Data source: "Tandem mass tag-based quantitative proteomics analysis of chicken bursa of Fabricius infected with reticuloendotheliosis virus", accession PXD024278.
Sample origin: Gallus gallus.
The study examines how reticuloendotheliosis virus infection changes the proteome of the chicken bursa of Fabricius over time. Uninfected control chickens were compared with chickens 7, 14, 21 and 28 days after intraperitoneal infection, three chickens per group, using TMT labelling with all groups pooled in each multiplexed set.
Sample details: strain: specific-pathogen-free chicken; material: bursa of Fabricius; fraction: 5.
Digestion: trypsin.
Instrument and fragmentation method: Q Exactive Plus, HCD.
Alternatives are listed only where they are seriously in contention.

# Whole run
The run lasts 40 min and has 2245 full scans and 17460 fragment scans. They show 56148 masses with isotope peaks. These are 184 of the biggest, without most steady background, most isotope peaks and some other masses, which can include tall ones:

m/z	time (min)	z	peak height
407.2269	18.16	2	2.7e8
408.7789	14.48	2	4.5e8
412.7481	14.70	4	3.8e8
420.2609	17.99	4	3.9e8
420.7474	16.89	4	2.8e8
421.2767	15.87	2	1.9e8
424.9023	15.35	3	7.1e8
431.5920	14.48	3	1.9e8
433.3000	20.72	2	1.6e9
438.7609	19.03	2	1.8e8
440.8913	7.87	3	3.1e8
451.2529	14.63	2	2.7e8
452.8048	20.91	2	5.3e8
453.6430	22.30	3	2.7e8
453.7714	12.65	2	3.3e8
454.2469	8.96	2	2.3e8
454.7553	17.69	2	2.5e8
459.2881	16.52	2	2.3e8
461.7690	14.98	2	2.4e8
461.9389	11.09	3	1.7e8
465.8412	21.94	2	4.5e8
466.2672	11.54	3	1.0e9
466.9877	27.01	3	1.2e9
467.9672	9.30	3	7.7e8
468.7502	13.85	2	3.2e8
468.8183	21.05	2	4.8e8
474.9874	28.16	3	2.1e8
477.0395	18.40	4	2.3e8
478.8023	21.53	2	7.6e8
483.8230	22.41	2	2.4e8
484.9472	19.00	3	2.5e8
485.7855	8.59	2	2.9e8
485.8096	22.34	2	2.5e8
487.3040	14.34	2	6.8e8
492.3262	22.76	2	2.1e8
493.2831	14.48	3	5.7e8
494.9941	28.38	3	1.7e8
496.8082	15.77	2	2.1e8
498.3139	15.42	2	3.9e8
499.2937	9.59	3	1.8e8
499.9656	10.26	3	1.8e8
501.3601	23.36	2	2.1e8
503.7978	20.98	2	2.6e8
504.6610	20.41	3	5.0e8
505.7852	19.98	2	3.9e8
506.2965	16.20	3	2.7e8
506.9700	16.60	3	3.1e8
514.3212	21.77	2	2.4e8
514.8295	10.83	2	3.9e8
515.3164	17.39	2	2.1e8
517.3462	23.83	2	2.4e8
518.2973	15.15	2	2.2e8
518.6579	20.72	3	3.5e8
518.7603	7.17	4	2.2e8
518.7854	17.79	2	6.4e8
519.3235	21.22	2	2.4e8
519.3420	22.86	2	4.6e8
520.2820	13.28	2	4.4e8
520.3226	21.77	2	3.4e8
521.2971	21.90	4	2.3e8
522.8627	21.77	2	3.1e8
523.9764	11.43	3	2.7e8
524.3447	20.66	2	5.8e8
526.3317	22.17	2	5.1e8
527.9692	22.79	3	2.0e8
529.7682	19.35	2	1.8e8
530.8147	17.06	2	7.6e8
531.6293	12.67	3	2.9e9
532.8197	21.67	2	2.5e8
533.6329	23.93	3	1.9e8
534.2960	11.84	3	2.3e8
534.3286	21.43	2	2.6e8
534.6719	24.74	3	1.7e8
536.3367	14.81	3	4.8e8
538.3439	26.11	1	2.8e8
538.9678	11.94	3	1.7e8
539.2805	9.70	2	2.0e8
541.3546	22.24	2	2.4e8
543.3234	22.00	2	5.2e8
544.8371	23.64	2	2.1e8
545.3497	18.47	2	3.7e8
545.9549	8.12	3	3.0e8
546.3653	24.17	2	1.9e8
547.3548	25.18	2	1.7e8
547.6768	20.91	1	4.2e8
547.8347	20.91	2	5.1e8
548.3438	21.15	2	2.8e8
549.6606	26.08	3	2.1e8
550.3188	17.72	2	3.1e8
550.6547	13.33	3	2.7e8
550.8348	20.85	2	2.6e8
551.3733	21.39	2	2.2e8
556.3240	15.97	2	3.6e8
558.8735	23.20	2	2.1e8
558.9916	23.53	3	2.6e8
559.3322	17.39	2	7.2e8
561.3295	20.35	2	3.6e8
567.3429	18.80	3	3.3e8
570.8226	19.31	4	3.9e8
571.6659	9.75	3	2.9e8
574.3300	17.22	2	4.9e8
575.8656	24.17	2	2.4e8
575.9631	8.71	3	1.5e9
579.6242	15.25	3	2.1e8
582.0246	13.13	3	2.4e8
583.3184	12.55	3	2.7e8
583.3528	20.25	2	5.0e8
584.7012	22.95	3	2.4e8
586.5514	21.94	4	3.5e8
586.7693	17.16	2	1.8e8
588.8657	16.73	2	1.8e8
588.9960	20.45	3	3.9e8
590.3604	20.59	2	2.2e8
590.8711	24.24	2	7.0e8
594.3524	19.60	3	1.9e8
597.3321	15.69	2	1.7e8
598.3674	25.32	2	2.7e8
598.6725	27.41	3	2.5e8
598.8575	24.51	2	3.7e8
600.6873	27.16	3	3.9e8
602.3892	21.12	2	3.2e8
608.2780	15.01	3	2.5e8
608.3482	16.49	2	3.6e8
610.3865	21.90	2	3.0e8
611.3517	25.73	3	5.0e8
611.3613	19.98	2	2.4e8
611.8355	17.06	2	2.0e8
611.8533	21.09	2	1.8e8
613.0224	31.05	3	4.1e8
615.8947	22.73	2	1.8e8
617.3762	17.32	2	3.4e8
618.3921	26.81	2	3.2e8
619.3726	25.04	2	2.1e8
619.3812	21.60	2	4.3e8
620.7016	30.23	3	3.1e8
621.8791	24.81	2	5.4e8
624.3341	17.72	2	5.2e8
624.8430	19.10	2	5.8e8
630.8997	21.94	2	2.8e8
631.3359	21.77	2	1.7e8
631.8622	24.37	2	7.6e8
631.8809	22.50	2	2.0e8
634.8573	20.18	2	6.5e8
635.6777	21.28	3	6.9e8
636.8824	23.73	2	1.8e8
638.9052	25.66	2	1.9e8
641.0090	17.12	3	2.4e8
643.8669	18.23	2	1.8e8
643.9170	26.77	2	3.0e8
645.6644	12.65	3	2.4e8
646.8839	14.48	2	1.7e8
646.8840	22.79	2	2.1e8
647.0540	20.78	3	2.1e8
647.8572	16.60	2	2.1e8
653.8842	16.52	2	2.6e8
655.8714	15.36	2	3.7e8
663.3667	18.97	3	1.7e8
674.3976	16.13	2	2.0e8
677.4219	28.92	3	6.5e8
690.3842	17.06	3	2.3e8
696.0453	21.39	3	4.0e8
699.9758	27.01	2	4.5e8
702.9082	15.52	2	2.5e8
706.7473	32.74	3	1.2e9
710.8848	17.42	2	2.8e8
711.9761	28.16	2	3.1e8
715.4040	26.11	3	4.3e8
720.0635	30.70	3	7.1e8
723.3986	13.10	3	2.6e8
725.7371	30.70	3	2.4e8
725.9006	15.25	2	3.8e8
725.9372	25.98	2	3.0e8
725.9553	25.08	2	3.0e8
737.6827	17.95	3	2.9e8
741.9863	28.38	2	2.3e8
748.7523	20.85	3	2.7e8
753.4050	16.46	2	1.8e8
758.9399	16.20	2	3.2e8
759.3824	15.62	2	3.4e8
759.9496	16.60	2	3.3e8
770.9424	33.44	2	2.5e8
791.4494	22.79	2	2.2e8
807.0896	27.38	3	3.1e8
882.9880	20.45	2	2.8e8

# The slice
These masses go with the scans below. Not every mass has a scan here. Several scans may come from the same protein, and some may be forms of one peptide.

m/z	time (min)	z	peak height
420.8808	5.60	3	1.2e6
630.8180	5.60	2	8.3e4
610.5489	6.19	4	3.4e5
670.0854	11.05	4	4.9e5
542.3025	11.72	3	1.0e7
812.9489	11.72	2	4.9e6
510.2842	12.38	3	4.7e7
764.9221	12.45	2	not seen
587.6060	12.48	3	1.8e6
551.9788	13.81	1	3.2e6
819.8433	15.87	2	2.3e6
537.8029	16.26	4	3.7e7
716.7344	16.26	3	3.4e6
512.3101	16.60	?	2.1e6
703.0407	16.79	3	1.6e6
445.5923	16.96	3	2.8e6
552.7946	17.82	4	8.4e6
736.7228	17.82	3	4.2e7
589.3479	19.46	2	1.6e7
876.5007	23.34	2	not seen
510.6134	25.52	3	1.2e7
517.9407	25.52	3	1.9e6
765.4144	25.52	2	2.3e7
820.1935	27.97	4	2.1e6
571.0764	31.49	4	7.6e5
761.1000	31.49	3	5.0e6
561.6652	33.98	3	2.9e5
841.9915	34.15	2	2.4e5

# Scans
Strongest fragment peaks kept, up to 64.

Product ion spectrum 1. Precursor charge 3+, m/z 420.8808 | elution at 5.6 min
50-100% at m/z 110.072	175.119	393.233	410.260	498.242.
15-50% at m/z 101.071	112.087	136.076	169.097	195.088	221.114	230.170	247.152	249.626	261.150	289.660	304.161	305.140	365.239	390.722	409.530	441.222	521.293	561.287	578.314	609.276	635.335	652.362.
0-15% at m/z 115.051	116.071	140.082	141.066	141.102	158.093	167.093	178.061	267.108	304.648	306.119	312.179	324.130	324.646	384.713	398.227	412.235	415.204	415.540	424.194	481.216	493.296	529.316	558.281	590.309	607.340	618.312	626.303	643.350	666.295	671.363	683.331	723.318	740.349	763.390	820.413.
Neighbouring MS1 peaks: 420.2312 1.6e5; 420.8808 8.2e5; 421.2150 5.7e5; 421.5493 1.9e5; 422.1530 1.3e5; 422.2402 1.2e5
Peak labels:
| m/z | ion |
|---|---|
| 175.119 | y1 +R |
| 304.161 | y2 +E |
| 441.222 | y3 +H |
| 221.114 | y3^2 |
| 498.242 | y4 +G |
| 249.626 | y4^2 |
| 626.303 | y5 +Q |
| 740.349 | y7 +GG |
| 393.233 | b1 +(tmt)-Y |
| 521.293 | b2 +Q |
| 578.314 | b3 +G |
| 635.335 | b4 +G |
| 763.390 | b5 +Q |
| 820.413 | b6 +G |
| 158.093 | y1-17 |
| 424.194 | y3-17 |
| 481.216 | y4-17 |
| 609.276 | y5-17 |
| 304.648 | y5-18^2 |
| 305.140 | y5-17^2 |
| 666.295 | y6-17 |
| 723.318 | y7-17 |
| 561.287 | b3-17 |
| 618.312 | b4-17 |
| 365.239 | a1 |
| 493.296 | a2 |
| 607.340 | a4 |
| 415.204 | prec-17^3 |
| 115.051 | int GG |
| 167.093 | int GH-28 |
| 195.088 | int GH |
| 267.108 | int HE |
| 306.119 | int GHE-18 |
| 324.130 | int GHE |
| 101.071 | imm. Q |
| 110.072 | imm. H |
| 112.087 | imm. R-17 |
| 136.076 | imm. Y |
| 230.170 | intact tag |
| 415.540 | prec-17^3 isotope |
Proposed peptide: (tmt)-YQGGQGHER (0.99)
Protein: Zinc finger NFX1-type containing 1 (ZNFX1, A0A8V1A0C1)

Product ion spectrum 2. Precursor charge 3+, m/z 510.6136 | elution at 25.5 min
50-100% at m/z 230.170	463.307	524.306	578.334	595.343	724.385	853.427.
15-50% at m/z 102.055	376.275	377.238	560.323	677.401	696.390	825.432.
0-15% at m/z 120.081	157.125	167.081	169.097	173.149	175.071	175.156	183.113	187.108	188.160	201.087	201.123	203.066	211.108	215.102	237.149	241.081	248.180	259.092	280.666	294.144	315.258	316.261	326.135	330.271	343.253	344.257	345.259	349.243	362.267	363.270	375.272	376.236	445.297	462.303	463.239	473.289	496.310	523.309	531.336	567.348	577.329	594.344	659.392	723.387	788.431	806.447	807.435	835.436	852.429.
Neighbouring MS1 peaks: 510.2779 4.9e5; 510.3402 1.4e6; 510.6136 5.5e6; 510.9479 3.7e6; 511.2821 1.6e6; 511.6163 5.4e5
Peak labels:
| m/z | ion |
|---|---|
| 376.275 | y1 +K(tmt) |
| 463.307 | y2 +S |
| 578.334 | y3 +D |
| 677.401 | y4 +V |
| 806.447 | y5 +E |
| 377.238 | b1 +(tmt)-F |
| 524.306 | b2 +F |
| 595.343 | b3 +A |
| 724.385 | b4 +E |
| 853.427 | b5 +E |
| 445.297 | y2-18 |
| 560.323 | y3-18 |
| 280.666 | y3-18^2 |
| 659.392 | y4-18 |
| 788.431 | y5-18 |
| 577.329 | b3-18 |
| 349.243 | a1 |
| 496.310 | a2 |
| 567.348 | a3 |
| 696.390 | a4 |
| 825.432 | a5 |
| 175.071 | int DS-28 |
| 187.108 | int VD-28 |
| 201.087 | int AE |
| 203.066 | int DS |
| 215.102 | int VD |
| 241.081 | int EE-18 |
| 259.092 | int EE |
| 102.055 | imm. E |
| 120.081 | imm. F |
| 230.170 | intact tag |
Proposed peptide: (tmt)-FFAEEVDSK(tmt) (0.99)
Protein: Complex I assembly factor ACAD9, mitochondrial (RCJMB04_20f2, Q5ZJ68)

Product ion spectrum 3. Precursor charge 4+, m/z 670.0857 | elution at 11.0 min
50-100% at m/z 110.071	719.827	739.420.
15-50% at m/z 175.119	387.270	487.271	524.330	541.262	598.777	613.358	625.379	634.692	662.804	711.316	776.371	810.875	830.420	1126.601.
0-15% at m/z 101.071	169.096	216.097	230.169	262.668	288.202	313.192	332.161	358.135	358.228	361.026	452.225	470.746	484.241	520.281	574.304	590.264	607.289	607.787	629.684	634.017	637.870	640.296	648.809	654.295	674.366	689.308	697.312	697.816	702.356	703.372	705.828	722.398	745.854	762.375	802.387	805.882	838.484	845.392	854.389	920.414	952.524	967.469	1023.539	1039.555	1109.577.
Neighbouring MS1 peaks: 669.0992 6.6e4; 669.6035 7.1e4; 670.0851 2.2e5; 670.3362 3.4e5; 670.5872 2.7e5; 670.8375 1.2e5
Peak labels:
| m/z | ion |
|---|---|
| 175.119 | y1 +R |
| 288.202 | y2 +I |
| 387.270 | y3 +V |
| 524.330 | y4 +H |
| 262.668 | y4^2 |
| 625.379 | y5 +T |
| 313.192 | y5^2 |
| 739.420 | y6 +N |
| 838.484 | y7 +V |
| 952.524 | y8 +N |
| 1039.555 | y9 +S |
| 520.281 | y9^2 |
| 1126.601 | y10 +S |
| 358.228 | b1 +(tmt)-Q |
| 487.271 | b2 +E |
| 574.304 | b3 +S |
| 702.356 | b4 +Q |
| 830.420 | b5 +Q |
| 967.469 | b6 +H |
| 484.241 | b6^2 |
| 541.262 | b7^2 +N |
| 598.777 | b8^2 +D |
| 662.804 | b9^2 +Q |
| 719.827 | b10^2 +N |
| 776.371 | b11^2 +I |
| 920.414 | b14^2 +SSN |
| 722.398 | y6-17 |
| 1109.577 | y10-17 |
| 590.264 | b8-17^2 |
| 654.295 | b9-17^2 |
| 711.316 | b10-17^2 |
| 810.875 | b12-18^2 |
| 854.389 | b13-18^2 |
| 674.366 | a4 |
| 216.097 | int SQ |
| 358.135 | int NDQ |
| 452.225 | int VNTH |
| 101.071 | imm. Q |
| 110.071 | imm. H |
| 230.169 | intact tag |
Proposed peptide: (tmt)-QESQQHNDQNISSNVNTHVIR (0.99)
Protein: Chromodomain-helicase-DNA-binding protein 1 (CHD1, B6ZLK2)

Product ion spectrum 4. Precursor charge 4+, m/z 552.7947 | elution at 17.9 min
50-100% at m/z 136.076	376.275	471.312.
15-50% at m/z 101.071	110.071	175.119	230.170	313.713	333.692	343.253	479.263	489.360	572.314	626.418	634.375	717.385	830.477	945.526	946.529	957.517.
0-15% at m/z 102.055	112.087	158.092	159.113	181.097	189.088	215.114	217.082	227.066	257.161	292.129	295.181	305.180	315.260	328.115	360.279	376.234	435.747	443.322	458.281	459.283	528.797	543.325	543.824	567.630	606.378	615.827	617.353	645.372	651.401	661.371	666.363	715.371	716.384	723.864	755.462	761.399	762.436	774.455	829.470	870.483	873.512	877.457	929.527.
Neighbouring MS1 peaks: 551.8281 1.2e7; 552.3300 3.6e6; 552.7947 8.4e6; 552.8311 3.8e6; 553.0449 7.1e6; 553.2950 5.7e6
Peak labels:
| m/z | ion |
|---|---|
| 376.275 | y1 +K(tmt) |
| 489.360 | y2 +L |
| 626.418 | y3 +H |
| 313.713 | y3^2 |
| 755.462 | y4 +E |
| 870.483 | y5 +D |
| 435.747 | y5^2 |
| 957.517 | y6 +S |
| 479.263 | y6^2 |
| 528.797 | y7^2 +V |
| 572.314 | y8^2 +S |
| 615.827 | y9^2 +S |
| 723.864 | y11^2 +DT |
| 343.253 | b1 +(tmt)-L |
| 471.312 | b2 +Q |
| 634.375 | b3 +Y |
| 762.436 | b4 +Q |
| 877.457 | b5 +D |
| 617.353 | b3-17 |
| 315.260 | a1 |
| 443.322 | a2 |
| 606.378 | a3 |
| 189.088 | int TS |
| 217.082 | int DT |
| 292.129 | int QY |
| 101.071 | imm. Q |
| 102.055 | imm. E |
| 110.071 | imm. H |
| 136.076 | imm. Y |
| 230.170 | intact tag |
Proposed peptide: (tmt)-LQYQDTSSVSDEHLK(tmt) (0.99)
Protein: phosphatidylinositol-3,4,5-trisphosphate 5-phosphatase (INPP5D, A0A8V0ZTL7)

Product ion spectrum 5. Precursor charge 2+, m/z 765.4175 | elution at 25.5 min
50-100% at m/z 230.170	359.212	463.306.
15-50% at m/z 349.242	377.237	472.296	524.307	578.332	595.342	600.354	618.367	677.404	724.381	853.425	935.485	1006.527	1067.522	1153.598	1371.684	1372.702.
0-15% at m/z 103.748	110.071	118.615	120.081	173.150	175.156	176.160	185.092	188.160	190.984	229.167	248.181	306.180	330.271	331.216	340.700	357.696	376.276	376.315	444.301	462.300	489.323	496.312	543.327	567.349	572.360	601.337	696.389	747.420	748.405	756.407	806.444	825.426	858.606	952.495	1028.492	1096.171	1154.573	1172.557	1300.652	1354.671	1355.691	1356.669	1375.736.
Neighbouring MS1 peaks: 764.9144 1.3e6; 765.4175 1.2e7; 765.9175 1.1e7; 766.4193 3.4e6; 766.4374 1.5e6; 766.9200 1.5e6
Same neutral mass as scan 2, in a different charge state and at about the same time. The peaks in common include scan 2's b3, b4, b5, y1, y2, y3, y4 and y5.
Peak labels:
| m/z | ion |
|---|---|
| 376.276 | y1 +K(tmt) |
| 463.306 | y2 +S |
| 578.332 | y3 +D |
| 677.404 | y4 +V |
| 806.444 | y5 +E |
| 935.485 | y6 +E |
| 1006.527 | y7 +A |
| 1153.598 | y8 +F |
| 377.237 | b1 +(tmt)-F |
| 524.307 | b2 +F |
| 595.342 | b3 +A |
| 724.381 | b4 +E |
| 853.425 | b5 +E |
| 952.495 | b6 +V |
| 1067.522 | b7 +D |
| 349.242 | a1 |
| 496.312 | a2 |
| 567.349 | a3 |
| 696.389 | a4 |
| 756.407 | prec-18^2 |
| 120.081 | imm. F |
| 230.170 | intact tag |
Proposed peptide: (tmt)-FFAEEVDSK(tmt) (0.99)
Protein: Complex I assembly factor ACAD9, mitochondrial (RCJMB04_20f2, Q5ZJ68)

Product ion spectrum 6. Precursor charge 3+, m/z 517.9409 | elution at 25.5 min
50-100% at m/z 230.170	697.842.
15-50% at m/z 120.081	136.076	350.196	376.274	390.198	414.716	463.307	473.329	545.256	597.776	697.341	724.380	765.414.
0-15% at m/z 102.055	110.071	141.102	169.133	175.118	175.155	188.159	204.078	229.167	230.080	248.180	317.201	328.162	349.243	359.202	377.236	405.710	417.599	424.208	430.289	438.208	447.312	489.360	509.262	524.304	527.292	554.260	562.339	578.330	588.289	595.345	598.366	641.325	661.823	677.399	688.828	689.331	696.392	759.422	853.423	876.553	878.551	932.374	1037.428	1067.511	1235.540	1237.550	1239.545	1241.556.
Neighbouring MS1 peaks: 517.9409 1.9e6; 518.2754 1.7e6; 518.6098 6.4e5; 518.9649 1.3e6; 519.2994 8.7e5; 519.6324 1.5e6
Against scan 5, the neutral mass is about 21.98 Da heavier. Recurring here: that scan's b1, b2, b3, b4, y1, y2, y3 and y4.
Peak labels:
| m/z | ion |
|---|---|
| 376.274 | y1 +K(tmt) |
| 463.307 | y2 +S |
| 578.330 | y3 +D |
| 677.399 | y4 +V |
| 414.716 | y5^2 +E(na) |
| 588.289 | y8^2 +FAE |
| 377.236 | b1 +(tmt)-F |
| 524.304 | b2 +F |
| 595.345 | b3 +A |
| 724.380 | b4 +E |
| 405.710 | y5-18^2 |
| 349.243 | a1 |
| 696.392 | a4 |
| 102.055 | imm. E |
| 120.081 | imm. F |
| 230.170 | intact tag |
Proposed peptide: (tmt)-FFAEEVDSK(tmt), carrying a sodium ion in place of a proton (+21.982 Da) at an undetermined site (0.90)
Protein: Complex I assembly factor ACAD9, mitochondrial (RCJMB04_20f2, Q5ZJ68)

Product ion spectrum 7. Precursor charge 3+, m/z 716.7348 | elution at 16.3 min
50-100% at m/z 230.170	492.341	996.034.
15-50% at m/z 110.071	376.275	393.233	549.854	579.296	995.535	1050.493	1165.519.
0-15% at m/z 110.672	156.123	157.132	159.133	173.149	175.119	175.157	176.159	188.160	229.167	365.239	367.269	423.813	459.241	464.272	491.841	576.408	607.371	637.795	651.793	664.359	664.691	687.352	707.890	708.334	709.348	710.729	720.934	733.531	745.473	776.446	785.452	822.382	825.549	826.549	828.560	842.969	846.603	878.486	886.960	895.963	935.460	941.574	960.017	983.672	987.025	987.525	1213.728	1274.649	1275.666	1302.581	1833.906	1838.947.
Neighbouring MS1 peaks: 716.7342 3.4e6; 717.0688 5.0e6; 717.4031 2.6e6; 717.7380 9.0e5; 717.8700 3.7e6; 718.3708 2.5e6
Peak labels:
| m/z | ion |
|---|---|
| 376.275 | y1 +K(tmt) |
| 733.531 | y2 +K(tmt) |
| 367.269 | y2^2 |
| 423.813 | y3^2 +I |
| 983.672 | y4 +H |
| 492.341 | y4^2 |
| 549.854 | y5^2 +D |
| 1213.728 | y6 +D |
| 607.371 | y6^2 |
| 720.934 | y8^2 +NL |
| 785.452 | y9^2 +E |
| 842.969 | y10^2 +D |
| 878.486 | y11^2 +A |
| 393.233 | b1 +(tmt)-Y |
| 464.272 | b2 +A |
| 579.296 | b3 +D |
| 708.334 | b4 +E |
| 822.382 | b5 +N |
| 935.460 | b6 +L |
| 1050.493 | b7 +D |
| 1165.519 | b8 +D |
| 1302.581 | b9 +H |
| 651.793 | b9^2 |
| 886.960 | b11^2 +IK(tmt) |
| 776.446 | y9-18^2 |
| 365.239 | a1 |
| 710.729 | prec-18^3 |
| 110.071 | imm. H |
| 230.170 | intact tag |
Proposed peptide: (tmt)-YADENLDDHIK(tmt)K(tmt) (0.99)
Protein: Complex I assembly factor ACAD9, mitochondrial (RCJMB04_20f2, Q5ZJ68)

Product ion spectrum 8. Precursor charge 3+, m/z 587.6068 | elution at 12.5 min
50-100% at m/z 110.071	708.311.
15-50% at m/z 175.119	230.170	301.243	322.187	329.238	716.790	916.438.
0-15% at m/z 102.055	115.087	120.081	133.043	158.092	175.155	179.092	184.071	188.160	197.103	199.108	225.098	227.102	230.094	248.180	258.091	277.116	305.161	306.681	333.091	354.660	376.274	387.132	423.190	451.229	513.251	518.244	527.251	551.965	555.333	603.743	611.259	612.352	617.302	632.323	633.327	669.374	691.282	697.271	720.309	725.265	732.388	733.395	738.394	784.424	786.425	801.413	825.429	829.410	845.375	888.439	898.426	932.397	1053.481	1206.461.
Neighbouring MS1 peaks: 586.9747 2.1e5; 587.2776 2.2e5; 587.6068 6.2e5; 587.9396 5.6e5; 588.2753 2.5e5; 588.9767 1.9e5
Peak labels:
| m/z | ion |
|---|---|
| 175.119 | y1 +R |
| 322.187 | y2 +F |
| 451.229 | y3 +E |
| 611.259 | y4 +C(cam) |
| 708.311 | y5 +P |
| 354.660 | y5^2 |
| 845.375 | y6 +H |
| 423.190 | y6^2 |
| 932.397 | y7 +S |
| 1206.461 | y10 +GGC(cam) |
| 603.743 | y10^2 |
| 716.790 | y12^2 +PE |
| 329.238 | b1 +(tmt)-V |
| 555.333 | b3 +PE |
| 612.352 | b4 +G |
| 669.374 | b5 +G |
| 829.410 | b6 +C(cam) |
| 916.438 | b7 +S |
| 527.251 | b8^2 +H |
| 720.309 | b11^2 +PC(cam)E |
| 158.092 | y1-17 |
| 305.161 | y2-17 |
| 691.282 | y5-17 |
| 898.426 | b7-18 |
| 518.244 | b8-18^2 |
| 301.243 | a1 |
| 801.413 | a6 |
| 888.439 | a7 |
| 197.103 | int SH-28 |
| 199.108 | int PE-28 |
| 225.098 | int SH |
| 227.102 | int PE |
| 230.094 | int PC(cam)-28 |
| 258.091 | int PC(cam) |
| 277.116 | int EF |
| 387.132 | int PC(cam)E |
| 102.055 | imm. E |
| 110.071 | imm. H |
| 120.081 | imm. F |
| 133.043 | imm. C(cam) |
| 230.170 | intact tag |
Proposed peptide: (tmt)-VPEGGC(cam)SHPC(cam)EFR (0.99)
Protein: Zinc finger NFX1-type containing 1 (ZNFX1, A0A8V1A0C1)

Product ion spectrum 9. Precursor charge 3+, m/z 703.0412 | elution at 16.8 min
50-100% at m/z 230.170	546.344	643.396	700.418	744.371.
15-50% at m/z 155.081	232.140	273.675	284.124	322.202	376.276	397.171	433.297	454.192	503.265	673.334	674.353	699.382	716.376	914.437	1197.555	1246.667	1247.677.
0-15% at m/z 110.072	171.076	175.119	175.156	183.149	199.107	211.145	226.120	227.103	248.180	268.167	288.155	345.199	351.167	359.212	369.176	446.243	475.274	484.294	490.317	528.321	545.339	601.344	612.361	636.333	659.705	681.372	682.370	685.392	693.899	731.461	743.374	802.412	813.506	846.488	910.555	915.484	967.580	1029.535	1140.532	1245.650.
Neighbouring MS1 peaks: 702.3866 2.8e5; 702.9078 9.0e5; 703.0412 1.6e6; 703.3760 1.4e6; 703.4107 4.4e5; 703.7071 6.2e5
Peak labels:
| m/z | ion |
|---|---|
| 376.276 | y1 +K(tmt) |
| 433.297 | y2 +G |
| 546.344 | y3 +P(ox) |
| 273.675 | y3^2 |
| 643.396 | y4 +P |
| 322.202 | y4^2 |
| 700.418 | y5 +G |
| 813.506 | y6 +L |
| 910.555 | y7 +P |
| 967.580 | y8 +G |
| 484.294 | y8^2 |
| 682.370 | y12^2 |
| 345.199 | b1 +(tmt)-D |
| 503.265 | b3 +GT |
| 673.334 | b5 +P(ox)G |
| 744.371 | b6 +A |
| 914.437 | b8 +P(ox)G |
| 1140.532 | b10 +PE |
| 1197.555 | b11 +G |
| 475.274 | a3 |
| 716.376 | a6 |
| 155.081 | int GP |
| 171.076 | int P(ox)G |
| 183.149 | int PL-28 |
| 199.107 | int PE-28 |
| 211.145 | int PL |
| 227.103 | int PE |
| 268.167 | int GPL |
| 284.124 | int GPE |
| 397.171 | int P(ox)GPE |
| 454.192 | int P(ox)GPEG |
| 230.170 | intact tag |
Proposed peptide: (tmt)-DGTP(ox)GAP(ox)GPEGPLGPP(ox)GK(tmt) (0.75)
Protein: Collagen alpha-1(XVIII) chain (COL18A1, A0A8V0YMR4), if the peptide is right

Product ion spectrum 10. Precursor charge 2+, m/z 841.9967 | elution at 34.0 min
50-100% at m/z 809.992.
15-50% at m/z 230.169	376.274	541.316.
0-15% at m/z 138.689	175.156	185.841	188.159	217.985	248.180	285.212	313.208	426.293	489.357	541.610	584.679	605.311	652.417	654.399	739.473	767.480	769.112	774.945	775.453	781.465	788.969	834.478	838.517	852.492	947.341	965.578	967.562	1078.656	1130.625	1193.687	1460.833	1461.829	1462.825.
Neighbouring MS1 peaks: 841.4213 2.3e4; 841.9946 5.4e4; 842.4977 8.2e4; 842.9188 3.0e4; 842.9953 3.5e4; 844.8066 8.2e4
Peak labels:
| m/z | ion |
|---|---|
| 376.274 | y1 +K(tmt) |
| 489.357 | y2 +L |
| 652.417 | y3 +Y |
| 781.465 | y4 +E |
| 852.492 | y5 +A |
| 965.578 | y6 +L |
| 1078.656 | y7 +I |
| 1193.687 | y8 +D |
| 605.311 | b3 +(tmt)-M(ox)LD |
| 834.478 | y5-18 |
| 541.316 | b3-64 |
| 654.399 | b4-64 |
| 767.480 | b5-64 |
| 838.517 | b6-64 |
| 967.562 | b7-64 |
| 1130.625 | b8-64 |
| 809.992 | prec-64^2 |
| 230.169 | intact tag |
Proposed peptide: (tmt)-M(ox)LDILAEYLK(tmt) (0.99)
Protein: Chromodomain-helicase-DNA-binding protein 1 (CHD1, B6ZLK2)

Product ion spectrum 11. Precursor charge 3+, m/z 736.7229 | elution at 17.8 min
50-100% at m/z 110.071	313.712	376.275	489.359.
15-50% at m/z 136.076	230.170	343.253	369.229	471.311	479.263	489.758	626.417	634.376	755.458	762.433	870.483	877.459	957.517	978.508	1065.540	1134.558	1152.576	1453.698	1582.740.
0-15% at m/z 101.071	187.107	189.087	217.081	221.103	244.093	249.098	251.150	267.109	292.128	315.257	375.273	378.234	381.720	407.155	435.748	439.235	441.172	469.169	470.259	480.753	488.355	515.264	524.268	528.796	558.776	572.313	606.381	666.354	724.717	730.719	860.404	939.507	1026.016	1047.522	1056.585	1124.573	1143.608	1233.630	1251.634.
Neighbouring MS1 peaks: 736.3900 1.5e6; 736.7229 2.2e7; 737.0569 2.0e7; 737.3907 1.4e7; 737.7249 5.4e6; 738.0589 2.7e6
Same neutral mass as scan 4, at another charge and at about the same time. Recurring here: that scan's y3^2, y4, y5, y5^2, y6, y6^2, y7^2 and y8^2.
Peak labels:
| m/z | ion |
|---|---|
| 376.275 | y1 +K(tmt) |
| 489.359 | y2 +L |
| 626.417 | y3 +H |
| 313.712 | y3^2 |
| 755.458 | y4 +E |
| 378.234 | y4^2 |
| 870.483 | y5 +D |
| 435.748 | y5^2 |
| 957.517 | y6 +S |
| 479.263 | y6^2 |
| 1056.585 | y7 +V |
| 528.796 | y7^2 |
| 1143.608 | y8 +S |
| 572.313 | y8^2 |
| 666.354 | y10^2 +TS |
| 343.253 | b1 +(tmt)-L |
| 471.311 | b2 +Q |
| 634.376 | b3 +Y |
| 762.433 | b4 +Q |
| 877.459 | b5 +D |
| 978.508 | b6 +T |
| 1065.540 | b7 +S |
| 1152.576 | b8 +S |
| 1251.634 | b9 +V |
| 1453.698 | b11 +SD |
| 1582.740 | b12 +E |
| 860.404 | b13^2 +H |
| 369.229 | y4-18^2 |
| 939.507 | y6-18 |
| 470.259 | y6-18^2 |
| 1047.522 | b7-18 |
| 1134.558 | b8-18 |
| 1233.630 | b9-18 |
| 315.257 | a1 |
| 606.381 | a3 |
| 1124.573 | a8 |
| 730.719 | prec-18^3 |
| 187.107 | int SV |
| 189.087 | int TS |
| 217.081 | int DT |
| 244.093 | int QD |
| 249.098 | int EH-18 |
| 251.150 | int HL |
| 267.109 | int EH |
| 292.128 | int QY |
| 407.155 | int YQD |
| 469.169 | int SDEH |
| 101.071 | imm. Q |
| 110.071 | imm. H |
| 136.076 | imm. Y |
| 230.170 | intact tag |
Proposed peptide: (tmt)-LQYQDTSSVSDEHLK(tmt) (0.99)
Protein: phosphatidylinositol-3,4,5-trisphosphate 5-phosphatase (INPP5D, A0A8V0ZTL7)

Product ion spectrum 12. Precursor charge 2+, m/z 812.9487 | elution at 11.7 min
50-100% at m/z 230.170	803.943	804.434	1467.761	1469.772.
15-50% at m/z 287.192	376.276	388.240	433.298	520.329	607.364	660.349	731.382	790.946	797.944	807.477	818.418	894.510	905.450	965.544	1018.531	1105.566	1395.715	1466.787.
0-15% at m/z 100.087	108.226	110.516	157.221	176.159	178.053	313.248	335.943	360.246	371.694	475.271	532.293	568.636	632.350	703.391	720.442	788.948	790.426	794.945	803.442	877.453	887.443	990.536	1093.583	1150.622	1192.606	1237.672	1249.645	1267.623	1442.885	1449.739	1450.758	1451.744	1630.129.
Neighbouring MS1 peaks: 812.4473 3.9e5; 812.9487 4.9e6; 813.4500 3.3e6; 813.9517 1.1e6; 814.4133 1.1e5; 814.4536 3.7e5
Peak labels:
| m/z | ion |
|---|---|
| 376.276 | y1 +K(tmt) |
| 433.298 | y2 +G |
| 520.329 | y3 +S |
| 607.364 | y4 +S |
| 720.442 | y5 +L |
| 807.477 | y6 +S |
| 894.510 | y7 +S |
| 965.544 | y8 +A |
| 1150.622 | y10 +GQ |
| 1237.672 | y11 +S |
| 287.192 | b1 +(tmt)-G |
| 388.240 | b2 +T |
| 475.271 | b3 +S |
| 532.293 | b4 +G |
| 660.349 | b5 +Q |
| 731.382 | b6 +A |
| 818.418 | b7 +S |
| 905.450 | b8 +S |
| 1018.531 | b9 +L |
| 1105.566 | b10 +S |
| 1192.606 | b11 +S |
| 887.443 | b8-18 |
| 360.246 | a2 |
| 703.391 | a6 |
| 790.426 | a7 |
| 877.453 | a8 |
| 990.536 | a9 |
| 803.943 | prec-18^2 |
| 804.434 | prec-17^2 |
| 230.170 | intact tag |
Proposed peptide: (tmt)-GTSGQASSLSSGK(tmt) (0.99)
Protein: Collagen alpha-1(XVIII) chain (COL18A1, A0A8V0YMR4)

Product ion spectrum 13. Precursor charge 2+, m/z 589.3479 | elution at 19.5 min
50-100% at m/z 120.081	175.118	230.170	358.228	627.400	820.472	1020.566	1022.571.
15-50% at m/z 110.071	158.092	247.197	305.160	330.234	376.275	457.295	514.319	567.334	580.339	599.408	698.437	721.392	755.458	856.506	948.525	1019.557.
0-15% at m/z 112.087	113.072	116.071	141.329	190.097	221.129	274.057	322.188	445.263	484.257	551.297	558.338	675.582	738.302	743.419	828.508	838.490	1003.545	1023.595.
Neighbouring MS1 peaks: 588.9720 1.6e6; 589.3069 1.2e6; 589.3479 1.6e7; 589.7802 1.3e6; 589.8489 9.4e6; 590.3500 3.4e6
Peak labels:
| m/z | ion |
|---|---|
| 175.118 | y1 +R |
| 322.188 | y2 +F |
| 551.297 | y5 +AGT |
| 721.392 | y7 +GL |
| 820.472 | y8 +V |
| 358.228 | b1 +(tmt)-Q |
| 457.295 | b2 +V |
| 514.319 | b3 +G |
| 627.400 | b4 +L |
| 698.437 | b5 +A |
| 755.458 | b6 +G |
| 856.506 | b7 +T |
| 158.092 | y1-17 |
| 305.160 | y2-17 |
| 838.490 | b7-18 |
| 330.234 | a1 |
| 599.408 | a4 |
| 828.508 | a7 |
| 580.339 | prec-18^2 |
| 112.087 | imm. R-17 |
| 120.081 | imm. F |
| 230.170 | intact tag |
Proposed peptide: (tmt)-QVGLAGTFR (0.99)
Protein: Collagen alpha-1(XVIII) chain (COL18A1, A0A8V0YMR4)

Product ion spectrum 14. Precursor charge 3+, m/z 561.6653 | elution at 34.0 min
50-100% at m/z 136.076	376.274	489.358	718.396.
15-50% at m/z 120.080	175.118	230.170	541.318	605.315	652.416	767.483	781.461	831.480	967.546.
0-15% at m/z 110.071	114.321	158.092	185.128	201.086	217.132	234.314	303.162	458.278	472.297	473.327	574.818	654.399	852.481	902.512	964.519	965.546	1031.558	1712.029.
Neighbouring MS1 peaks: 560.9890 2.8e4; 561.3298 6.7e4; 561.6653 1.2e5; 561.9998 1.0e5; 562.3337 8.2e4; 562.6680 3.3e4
The same neutral mass as scan 10, at another charge and at about the same time. Recurring here: scan 10's b3, y1, y2, y3 and y4.
Peak labels:
| m/z | ion |
|---|---|
| 376.274 | y1 +K(tmt) |
| 489.358 | y2 +L |
| 652.416 | y3 +Y |
| 781.461 | y4 +E |
| 605.315 | b3 +(tmt)-M(ox)LD |
| 718.396 | b4 +I |
| 831.480 | b5 +L |
| 902.512 | b6 +A |
| 1031.558 | b7 +E |
| 541.318 | b3-64 |
| 654.399 | b4-64 |
| 767.483 | b5-64 |
| 185.128 | int LA |
| 201.086 | int AE |
| 136.076 | imm. Y |
| 230.170 | intact tag |
Proposed peptide: (tmt)-M(ox)LDILAEYLK(tmt) (0.99)
Protein: Chromodomain-helicase-DNA-binding protein 1 (CHD1, B6ZLK2)

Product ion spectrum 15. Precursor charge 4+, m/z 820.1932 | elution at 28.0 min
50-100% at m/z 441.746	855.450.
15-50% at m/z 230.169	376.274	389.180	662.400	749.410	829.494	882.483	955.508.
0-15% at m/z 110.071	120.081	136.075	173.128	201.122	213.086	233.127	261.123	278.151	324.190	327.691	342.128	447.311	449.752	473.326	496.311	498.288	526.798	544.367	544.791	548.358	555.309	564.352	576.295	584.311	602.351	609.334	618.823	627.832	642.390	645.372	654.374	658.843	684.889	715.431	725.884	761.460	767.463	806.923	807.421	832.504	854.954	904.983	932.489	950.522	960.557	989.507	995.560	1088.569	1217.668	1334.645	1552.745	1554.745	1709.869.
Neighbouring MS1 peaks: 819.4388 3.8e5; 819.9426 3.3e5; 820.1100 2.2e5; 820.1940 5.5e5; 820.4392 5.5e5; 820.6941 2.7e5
Peak labels:
| m/z | ion |
|---|---|
| 376.274 | y1 +K(tmt) |
| 496.311 | y4^2 +EEK(tmt) |
| 684.889 | y7^2 +FTE |
| 749.410 | y8^2 +E |
| 806.923 | y9^2 +D |
| 855.450 | y10^2 +P |
| 904.983 | y11^2 +V |
| 955.508 | y12^2 +T |
| 555.309 | b3 +(tmt)-HST |
| 654.374 | b4 +V |
| 327.691 | b4^2 |
| 767.463 | b5 +L |
| 882.483 | b6 +D |
| 441.746 | b6^2 |
| 995.560 | b7 +I |
| 498.288 | b7^2 |
| 526.798 | b8^2 +G |
| 584.311 | b9^2 +D |
| 627.832 | b10^2 +S |
| 602.351 | y6-18^2 |
| 618.823 | b10-18^2 |
| 725.884 | b12-18^2 |
| 173.128 | int TV-28 |
| 201.122 | int TV |
| 213.086 | int PD |
| 342.128 | int PDE |
| 110.071 | imm. H |
| 120.081 | imm. F |
| 230.169 | intact tag |
| 807.421 | y9^2 isotope |
Proposed peptide: (tmt)-HSTVLDIGDSLTVPDEFTEEEK(tmt)K(tmt) selected as M+1 (0.99)
Protein: Solute carrier family 25 member 24 (SLC25A24, A0A8V0Y723)

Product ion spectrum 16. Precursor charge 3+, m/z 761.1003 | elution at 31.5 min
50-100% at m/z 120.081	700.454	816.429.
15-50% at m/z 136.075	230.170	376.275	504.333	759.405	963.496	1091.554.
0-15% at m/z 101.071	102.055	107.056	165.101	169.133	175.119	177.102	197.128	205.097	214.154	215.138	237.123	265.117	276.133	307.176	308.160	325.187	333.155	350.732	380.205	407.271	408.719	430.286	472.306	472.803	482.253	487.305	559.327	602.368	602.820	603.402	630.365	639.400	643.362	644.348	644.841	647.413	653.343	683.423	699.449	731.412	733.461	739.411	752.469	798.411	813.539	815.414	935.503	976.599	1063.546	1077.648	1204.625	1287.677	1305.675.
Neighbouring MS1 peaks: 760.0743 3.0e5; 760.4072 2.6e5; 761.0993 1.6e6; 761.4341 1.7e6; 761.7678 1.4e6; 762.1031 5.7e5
Peak labels:
| m/z | ion |
|---|---|
| 376.275 | y1 +K(tmt) |
| 504.333 | y2 +Q |
| 603.402 | y3 +V |
| 700.454 | y4 +P |
| 350.732 | y4^2 |
| 813.539 | y5 +L |
| 407.271 | y5^2 |
| 976.599 | y6 +Y |
| 1077.648 | y7 +T |
| 430.286 | b2 +(tmt)-SL |
| 559.327 | b3 +E |
| 630.365 | b4 +A |
| 759.405 | b5 +E |
| 816.429 | b6 +G |
| 963.496 | b7 +F |
| 1091.554 | b8 +Q |
| 1305.675 | b10 +IT |
| 487.305 | y2-17 |
| 683.423 | y4-17 |
| 798.411 | b6-18 |
| 1287.677 | b10-18 |
| 602.368 | a4 |
| 731.412 | a5 |
| 935.503 | a7 |
| 169.133 | int PV-28 |
| 177.102 | int GF-28 |
| 197.128 | int PV |
| 205.097 | int GF |
| 215.138 | int IT |
| 237.123 | int TY-28 |
| 265.117 | int TY |
| 276.133 | int FQ |
| 325.187 | int PVQ |
| 333.155 | int GFQ |
| 101.071 | imm. Q |
| 102.055 | imm. E |
| 120.081 | imm. F |
| 136.075 | imm. Y |
| 230.170 | intact tag |
Proposed peptide: (tmt)-SLEAEGFQITYLPVQK(tmt) (0.99)
Protein: Cysteine desulfurase (NFS1, A0A8V0ZPZ9)

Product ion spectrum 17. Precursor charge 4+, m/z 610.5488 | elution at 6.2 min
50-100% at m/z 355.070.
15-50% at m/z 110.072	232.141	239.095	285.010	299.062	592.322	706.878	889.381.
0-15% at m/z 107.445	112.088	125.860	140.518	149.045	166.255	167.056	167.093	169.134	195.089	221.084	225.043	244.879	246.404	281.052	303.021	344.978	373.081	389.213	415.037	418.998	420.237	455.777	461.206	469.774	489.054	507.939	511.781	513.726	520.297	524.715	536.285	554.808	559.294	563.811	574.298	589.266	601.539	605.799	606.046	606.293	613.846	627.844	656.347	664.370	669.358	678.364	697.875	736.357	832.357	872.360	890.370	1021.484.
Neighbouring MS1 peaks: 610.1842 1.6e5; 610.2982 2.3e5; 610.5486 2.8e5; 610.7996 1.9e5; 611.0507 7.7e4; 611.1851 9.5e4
Peak labels:
| m/z | ion |
|---|---|
| 232.141 | y2 +GR |
| 461.206 | y4 +ND |
| 589.266 | y5 +Q |
| 832.357 | y7 +NE |
| 889.381 | y8 +G |
| 513.726 | y9^2 +H |
| 420.237 | b6^2 |
| 469.774 | b7^2 +V |
| 520.297 | b8^2 +T |
| 563.811 | b9^2 +S |
| 592.322 | b10^2 +G |
| 627.844 | b11^2 +A |
| 678.364 | b12^2 +T |
| 706.878 | b13^2 +G |
| 536.285 | b15^3 +HG |
| 574.298 | b16^3 +N |
| 736.357 | b20^3 |
| 872.360 | y8-17 |
| 511.781 | b8-17^2 |
| 554.808 | b9-18^2 |
| 669.358 | b12-18^2 |
| 697.875 | b13-18^2 |
| 605.799 | prec-18^4 |
| 606.046 | prec-17^4 |
| 110.072 | imm. H |
| 112.088 | imm. R-17 |
| 606.293 | prec-17^4 isotope |
Proposed peptide: (tmt)-RNQGGPVTSGATGHGNEQNDGR selected as M+1 (0.99)
Protein: Zinc finger NFX1-type containing 1 (ZNFX1, A0A8V1A0C1)

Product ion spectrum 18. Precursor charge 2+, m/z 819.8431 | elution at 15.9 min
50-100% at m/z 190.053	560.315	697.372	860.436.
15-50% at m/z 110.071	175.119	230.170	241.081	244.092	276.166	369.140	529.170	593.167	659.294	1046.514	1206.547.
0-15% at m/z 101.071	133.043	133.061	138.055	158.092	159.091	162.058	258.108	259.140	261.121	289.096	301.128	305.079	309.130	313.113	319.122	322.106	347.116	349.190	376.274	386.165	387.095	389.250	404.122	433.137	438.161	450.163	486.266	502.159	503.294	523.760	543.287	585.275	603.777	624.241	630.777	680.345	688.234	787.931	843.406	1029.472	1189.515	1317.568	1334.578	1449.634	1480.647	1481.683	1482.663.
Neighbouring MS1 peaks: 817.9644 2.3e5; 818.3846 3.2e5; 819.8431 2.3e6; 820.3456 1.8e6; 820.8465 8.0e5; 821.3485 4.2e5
Peak labels:
| m/z | ion |
|---|---|
| 175.119 | y1 +R |
| 276.166 | y2 +T |
| 389.250 | y3 +I |
| 503.294 | y4 +N |
| 560.315 | y5 +G |
| 697.372 | y6 +H |
| 349.190 | y6^2 |
| 860.436 | y7 +Y |
| 1046.514 | y8 +W |
| 523.760 | y8^2 |
| 1206.547 | y9 +C(cam) |
| 603.777 | y9^2 |
| 1449.634 | y11 +DQ |
| 190.053 | b1 +(ac)-M(ox) |
| 305.079 | b2 +D |
| 433.137 | b3 +Q |
| 593.167 | b4 +C(cam) |
| 158.092 | y1-17 |
| 259.140 | y2-17 |
| 486.266 | y4-17 |
| 543.287 | y5-17 |
| 680.345 | y6-17 |
| 843.406 | y7-17 |
| 1189.515 | y9-17 |
| 1317.568 | y10-17 |
| 659.294 | y10-17^2 |
| 241.081 | b2-64 |
| 369.140 | b3-64 |
| 529.170 | b4-64 |
| 162.058 | a1 |
| 244.092 | int DQ |
| 289.096 | int QC(cam) |
| 301.128 | int YH |
| 309.130 | int HGN |
| 319.122 | int C(cam)W-28 |
| 347.116 | int C(cam)W |
| 404.122 | int DQC(cam) |
| 101.071 | imm. Q |
| 110.071 | imm. H |
| 133.043 | imm. C(cam) |
| 159.091 | imm. W |
Proposed peptide: (ac)-M(ox)DQC(cam)WYHGNITR (0.99)
Protein: phosphatidylinositol-3,4,5-trisphosphate 5-phosphatase (INPP5D, A0A8V0ZTL7)

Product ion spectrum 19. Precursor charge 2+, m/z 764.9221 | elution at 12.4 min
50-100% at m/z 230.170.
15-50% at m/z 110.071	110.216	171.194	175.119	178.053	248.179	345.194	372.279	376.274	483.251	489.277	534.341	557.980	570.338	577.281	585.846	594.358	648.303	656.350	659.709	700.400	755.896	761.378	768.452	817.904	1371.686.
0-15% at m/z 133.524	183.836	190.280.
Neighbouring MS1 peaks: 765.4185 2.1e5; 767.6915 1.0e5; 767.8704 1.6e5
Peak labels:
| m/z | ion |
|---|---|
| 376.274 | y1 +K(tmt) |
| 534.341 | y3 +AS |
| 768.452 | y5 +PH |
| 345.194 | b1 +(tmt)-D |
| 648.303 | b4 +SSE |
| 761.378 | b5 +L |
| 577.281 | b9^2 |
| 755.896 | prec-18^2 |
| 110.071 | imm. H |
| 230.170 | intact tag |
Proposed peptide: (tmt)-DSSELPHASK(tmt) (0.98)
Protein: phosphatidylinositol-3,4,5-trisphosphate 5-phosphatase (INPP5D, A0A8V0ZTL7)

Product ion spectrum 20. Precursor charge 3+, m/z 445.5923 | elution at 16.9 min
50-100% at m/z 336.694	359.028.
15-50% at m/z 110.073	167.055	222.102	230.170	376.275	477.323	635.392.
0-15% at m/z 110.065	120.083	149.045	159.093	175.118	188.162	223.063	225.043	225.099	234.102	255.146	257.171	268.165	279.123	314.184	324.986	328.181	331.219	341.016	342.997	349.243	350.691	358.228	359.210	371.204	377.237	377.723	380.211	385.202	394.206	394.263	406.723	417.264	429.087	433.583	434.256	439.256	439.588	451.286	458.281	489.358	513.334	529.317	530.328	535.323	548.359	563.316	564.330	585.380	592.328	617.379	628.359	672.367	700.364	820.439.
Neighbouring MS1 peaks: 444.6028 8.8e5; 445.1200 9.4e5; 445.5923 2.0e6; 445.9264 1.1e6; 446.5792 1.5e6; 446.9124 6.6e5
Peak labels:
| m/z | ion |
|---|---|
| 376.275 | y1 +K(tmt) |
| 477.323 | y2 +T |
| 548.359 | y3 +A |
| 635.392 | y4 +S |
| 377.237 | b1 +(tmt)-F |
| 563.316 | b2 +W |
| 350.691 | b3^2 +H |
| 394.206 | b4^2 +S |
| 617.379 | y4-18 |
| 377.723 | y5-18^2 |
| 385.202 | b4-18^2 |
| 349.243 | a1 |
| 535.323 | a2 |
| 439.588 | prec-18^3 |
| 110.073 | imm. H |
| 120.083 | imm. F |
| 159.093 | imm. W |
| 230.170 | intact tag |
Proposed peptide: (tmt)-FWHSATK(tmt) (0.99)
Protein: Protein RER1 (RER1, Q5ZHM5)

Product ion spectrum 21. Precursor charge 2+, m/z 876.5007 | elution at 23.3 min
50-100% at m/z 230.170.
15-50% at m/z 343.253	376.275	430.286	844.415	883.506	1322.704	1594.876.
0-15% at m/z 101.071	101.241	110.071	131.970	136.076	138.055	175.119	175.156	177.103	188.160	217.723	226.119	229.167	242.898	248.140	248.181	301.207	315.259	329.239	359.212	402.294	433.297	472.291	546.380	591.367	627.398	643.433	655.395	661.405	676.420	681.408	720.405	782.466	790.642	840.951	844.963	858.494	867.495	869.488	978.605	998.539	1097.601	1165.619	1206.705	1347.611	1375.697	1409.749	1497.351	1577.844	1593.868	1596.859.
Peak labels:
| m/z | ion |
|---|---|
| 376.275 | y1 +K(tmt) |
| 681.408 | y4 +GTF |
| 782.466 | y5 +T |
| 883.506 | y6 +T |
| 998.539 | y7 +D |
| 1097.601 | y8 +V |
| 1322.704 | y10 +PQ |
| 1409.749 | y11 +S |
| 343.253 | b1 +(tmt)-L |
| 430.286 | b2 +S |
| 655.395 | b4 +PQ |
| 869.488 | b6 +VD |
| 315.259 | a1 |
| 402.294 | a2 |
| 627.398 | a4 |
| 867.495 | prec-18^2 |
| 101.071 | imm. Q |
| 230.170 | intact tag |
Proposed peptide: (tmt)-LSPQVDTTGTFK(tmt) (0.99)
Protein: Arachidonate--CoA ligase (SLC27A1, A0A1D5PSE1)
Another precursor seems to contribute: (tmt)-K(tmt)LYDIDVAK(tmt) (2+, m/z 876.55): y3 546.380, y4 661.405, b4 978.605, b6 1206.705

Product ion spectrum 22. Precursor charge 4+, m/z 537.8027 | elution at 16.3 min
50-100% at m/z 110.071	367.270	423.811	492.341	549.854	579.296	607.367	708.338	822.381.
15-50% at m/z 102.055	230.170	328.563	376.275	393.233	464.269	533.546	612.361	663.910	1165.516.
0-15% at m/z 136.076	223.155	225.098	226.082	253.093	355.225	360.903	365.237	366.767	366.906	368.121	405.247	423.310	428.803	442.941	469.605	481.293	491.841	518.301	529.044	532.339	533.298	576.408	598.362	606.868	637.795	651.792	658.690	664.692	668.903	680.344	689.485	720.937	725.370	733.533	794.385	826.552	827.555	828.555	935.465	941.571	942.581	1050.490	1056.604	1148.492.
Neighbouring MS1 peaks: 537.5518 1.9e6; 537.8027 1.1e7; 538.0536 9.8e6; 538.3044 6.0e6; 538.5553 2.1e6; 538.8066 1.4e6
Same neutral mass as scan 7, in a different charge state and at about the same time. Recurring here: that scan's y1, y2, y2^2, y3^2, y4^2, y5^2, y6^2 and y8^2.
Peak labels:
| m/z | ion |
|---|---|
| 376.275 | y1 +K(tmt) |
| 733.533 | y2 +K(tmt) |
| 367.270 | y2^2 |
| 423.811 | y3^2 +I |
| 492.341 | y4^2 +H |
| 328.563 | y4^3 |
| 549.854 | y5^2 +D |
| 366.906 | y5^3 |
| 607.367 | y6^2 +D |
| 405.247 | y6^3 |
| 663.910 | y7^2 +L |
| 442.941 | y7^3 |
| 720.937 | y8^2 +N |
| 393.233 | b1 +(tmt)-Y |
| 464.269 | b2 +A |
| 579.296 | b3 +D |
| 708.338 | b4 +E |
| 822.381 | b5 +N |
| 935.465 | b6 +L |
| 1050.490 | b7 +D |
| 1165.516 | b8 +D |
| 651.792 | b9^2 +H |
| 598.362 | y6-18^2 |
| 1148.492 | b8-17 |
| 365.237 | a1 |
| 680.344 | a4 |
| 794.385 | a5 |
| 533.298 | prec-18^4 |
| 533.546 | prec-17^4 |
| 225.098 | int DH-28 |
| 253.093 | int DH |
| 368.121 | int DDH |
| 102.055 | imm. E |
| 110.071 | imm. H |
| 136.076 | imm. Y |
| 230.170 | intact tag |
Proposed peptide: (tmt)-YADENLDDHIK(tmt)K(tmt) (0.99)
Protein: Complex I assembly factor ACAD9, mitochondrial (RCJMB04_20f2, Q5ZJ68)

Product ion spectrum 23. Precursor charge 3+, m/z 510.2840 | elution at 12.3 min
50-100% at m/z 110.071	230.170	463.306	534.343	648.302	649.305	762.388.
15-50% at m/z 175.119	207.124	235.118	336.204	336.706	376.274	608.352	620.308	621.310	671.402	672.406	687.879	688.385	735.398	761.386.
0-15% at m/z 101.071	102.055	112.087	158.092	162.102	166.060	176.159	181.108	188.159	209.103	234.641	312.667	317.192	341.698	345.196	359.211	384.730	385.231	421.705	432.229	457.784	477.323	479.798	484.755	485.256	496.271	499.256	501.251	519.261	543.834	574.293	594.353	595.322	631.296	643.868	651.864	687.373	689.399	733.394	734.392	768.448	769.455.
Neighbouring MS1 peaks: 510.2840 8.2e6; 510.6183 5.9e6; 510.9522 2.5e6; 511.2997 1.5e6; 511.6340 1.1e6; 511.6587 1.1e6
The same neutral mass as scan 19, at another charge and at about the same time. Recurring here: that scan's b1, b4, b5, y1, y3 and y5.
Peak labels:
| m/z | ion |
|---|---|
| 376.274 | y1 +K(tmt) |
| 463.306 | y2 +S |
| 534.343 | y3 +A |
| 671.402 | y4 +H |
| 336.204 | y4^2 |
| 768.448 | y5 +P |
| 384.730 | y5^2 |
| 345.196 | b1 +(tmt)-D |
| 432.229 | b2 +S |
| 519.261 | b3 +S |
| 648.302 | b4 +E |
| 761.386 | b5 +L |
| 501.251 | b3-18 |
| 620.308 | a4 |
| 733.394 | a5 |
| 102.055 | imm. E |
| 110.071 | imm. H |
| 230.170 | intact tag |
Proposed peptide: (tmt)-DSSELPHASK(tmt) (0.99)
Protein: phosphatidylinositol-3,4,5-trisphosphate 5-phosphatase (INPP5D, A0A8V0ZTL7)

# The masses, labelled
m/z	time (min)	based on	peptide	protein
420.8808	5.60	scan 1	(tmt)-YQGGQGHER	ZNFX1
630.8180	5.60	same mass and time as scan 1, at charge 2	(tmt)-YQGGQGHER	ZNFX1
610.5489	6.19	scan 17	(tmt)-RNQGGPVTSGATGHGNEQNDGR selected as M+1	ZNFX1
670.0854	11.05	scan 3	(tmt)-QESQQHNDQNISSNVNTHVIR	CHD1
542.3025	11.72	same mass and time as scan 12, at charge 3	(tmt)-GTSGQASSLSSGK(tmt)	COL18A1
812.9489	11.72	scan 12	(tmt)-GTSGQASSLSSGK(tmt)	COL18A1
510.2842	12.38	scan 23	(tmt)-DSSELPHASK(tmt)	INPP5D
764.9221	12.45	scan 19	(tmt)-DSSELPHASK(tmt)	INPP5D
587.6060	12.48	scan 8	(tmt)-VPEGGC(cam)SHPC(cam)EFR	ZNFX1
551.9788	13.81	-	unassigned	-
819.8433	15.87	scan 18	(ac)-M(ox)DQC(cam)WYHGNITR	INPP5D
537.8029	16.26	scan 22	(tmt)-YADENLDDHIK(tmt)K(tmt)	Complex I assembly factor ACAD9, mitochondrial (Q5ZJ68)
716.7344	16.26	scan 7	(tmt)-YADENLDDHIK(tmt)K(tmt)	Complex I assembly factor ACAD9, mitochondrial (Q5ZJ68)
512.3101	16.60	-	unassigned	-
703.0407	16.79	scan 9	(tmt)-DGTP(ox)GAP(ox)GPEGPLGPP(ox)GK(tmt) (uncertain)	COL18A1, if the peptide is right
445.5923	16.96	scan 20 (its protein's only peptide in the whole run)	(tmt)-FWHSATK(tmt)	RER1 (rests on one peptide)
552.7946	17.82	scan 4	(tmt)-LQYQDTSSVSDEHLK(tmt)	INPP5D
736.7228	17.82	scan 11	(tmt)-LQYQDTSSVSDEHLK(tmt)	INPP5D
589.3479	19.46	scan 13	(tmt)-QVGLAGTFR	COL18A1
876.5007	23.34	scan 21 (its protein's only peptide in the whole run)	(tmt)-LSPQVDTTGTFK(tmt)	SLC27A1 (rests on one peptide)
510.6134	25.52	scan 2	(tmt)-FFAEEVDSK(tmt)	Complex I assembly factor ACAD9, mitochondrial (Q5ZJ68)
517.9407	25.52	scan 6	(tmt)-FFAEEVDSK(tmt) + a sodium ion in place of a proton (+21.982 Da) (site open)	Complex I assembly factor ACAD9, mitochondrial (Q5ZJ68)
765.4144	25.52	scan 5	(tmt)-FFAEEVDSK(tmt)	Complex I assembly factor ACAD9, mitochondrial (Q5ZJ68)
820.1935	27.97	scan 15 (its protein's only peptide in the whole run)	(tmt)-HSTVLDIGDSLTVPDEFTEEEK(tmt)K(tmt) selected as M+1	SLC25A24 (rests on one peptide)
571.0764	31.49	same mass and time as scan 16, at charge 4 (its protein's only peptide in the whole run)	(tmt)-SLEAEGFQITYLPVQK(tmt)	NFS1 (rests on one peptide)
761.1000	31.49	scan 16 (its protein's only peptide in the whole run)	(tmt)-SLEAEGFQITYLPVQK(tmt)	NFS1 (rests on one peptide)
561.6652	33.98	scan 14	(tmt)-M(ox)LDILAEYLK(tmt)	CHD1
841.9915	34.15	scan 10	(tmt)-M(ox)LDILAEYLK(tmt)	CHD1

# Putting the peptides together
- Scans 1, 8 and 17: 3 peptides of Zinc finger NFX1-type containing 1 (ZNFX1, A0A8V1A0C1). These scans cover residues 79-100, 180-188 and 1396-1408 of its 1844 residues.
- Scans 2, 5, 6, 7 and 22: 2 peptides of Complex I assembly factor ACAD9, mitochondrial (RCJMB04_20f2, Q5ZJ68). These scans cover residues 69-77 and 582-593 of its 614 residues.
- Scans 3, 10 and 14: 2 peptides of Chromodomain-helicase-DNA-binding protein 1 (CHD1, B6ZLK2). These scans cover residues 812-821 and 1506-1526 of its 1719 residues.
- Scans 4, 11, 18, 19 and 23: 3 peptides of phosphatidylinositol-3,4,5-trisphosphate 5-phosphatase (INPP5D, A0A8V0ZTL7). These scans cover residues 1-12, 167-181 and 1191-1200 of its 1214 residues.
- Scans 12 and 13: 2 peptides of Collagen alpha-1(XVIII) chain (COL18A1, A0A8V0YMR4). These scans cover residues 1608-1616 and 1713-1725 of its 1753 residues. Scan 9 may belong here too.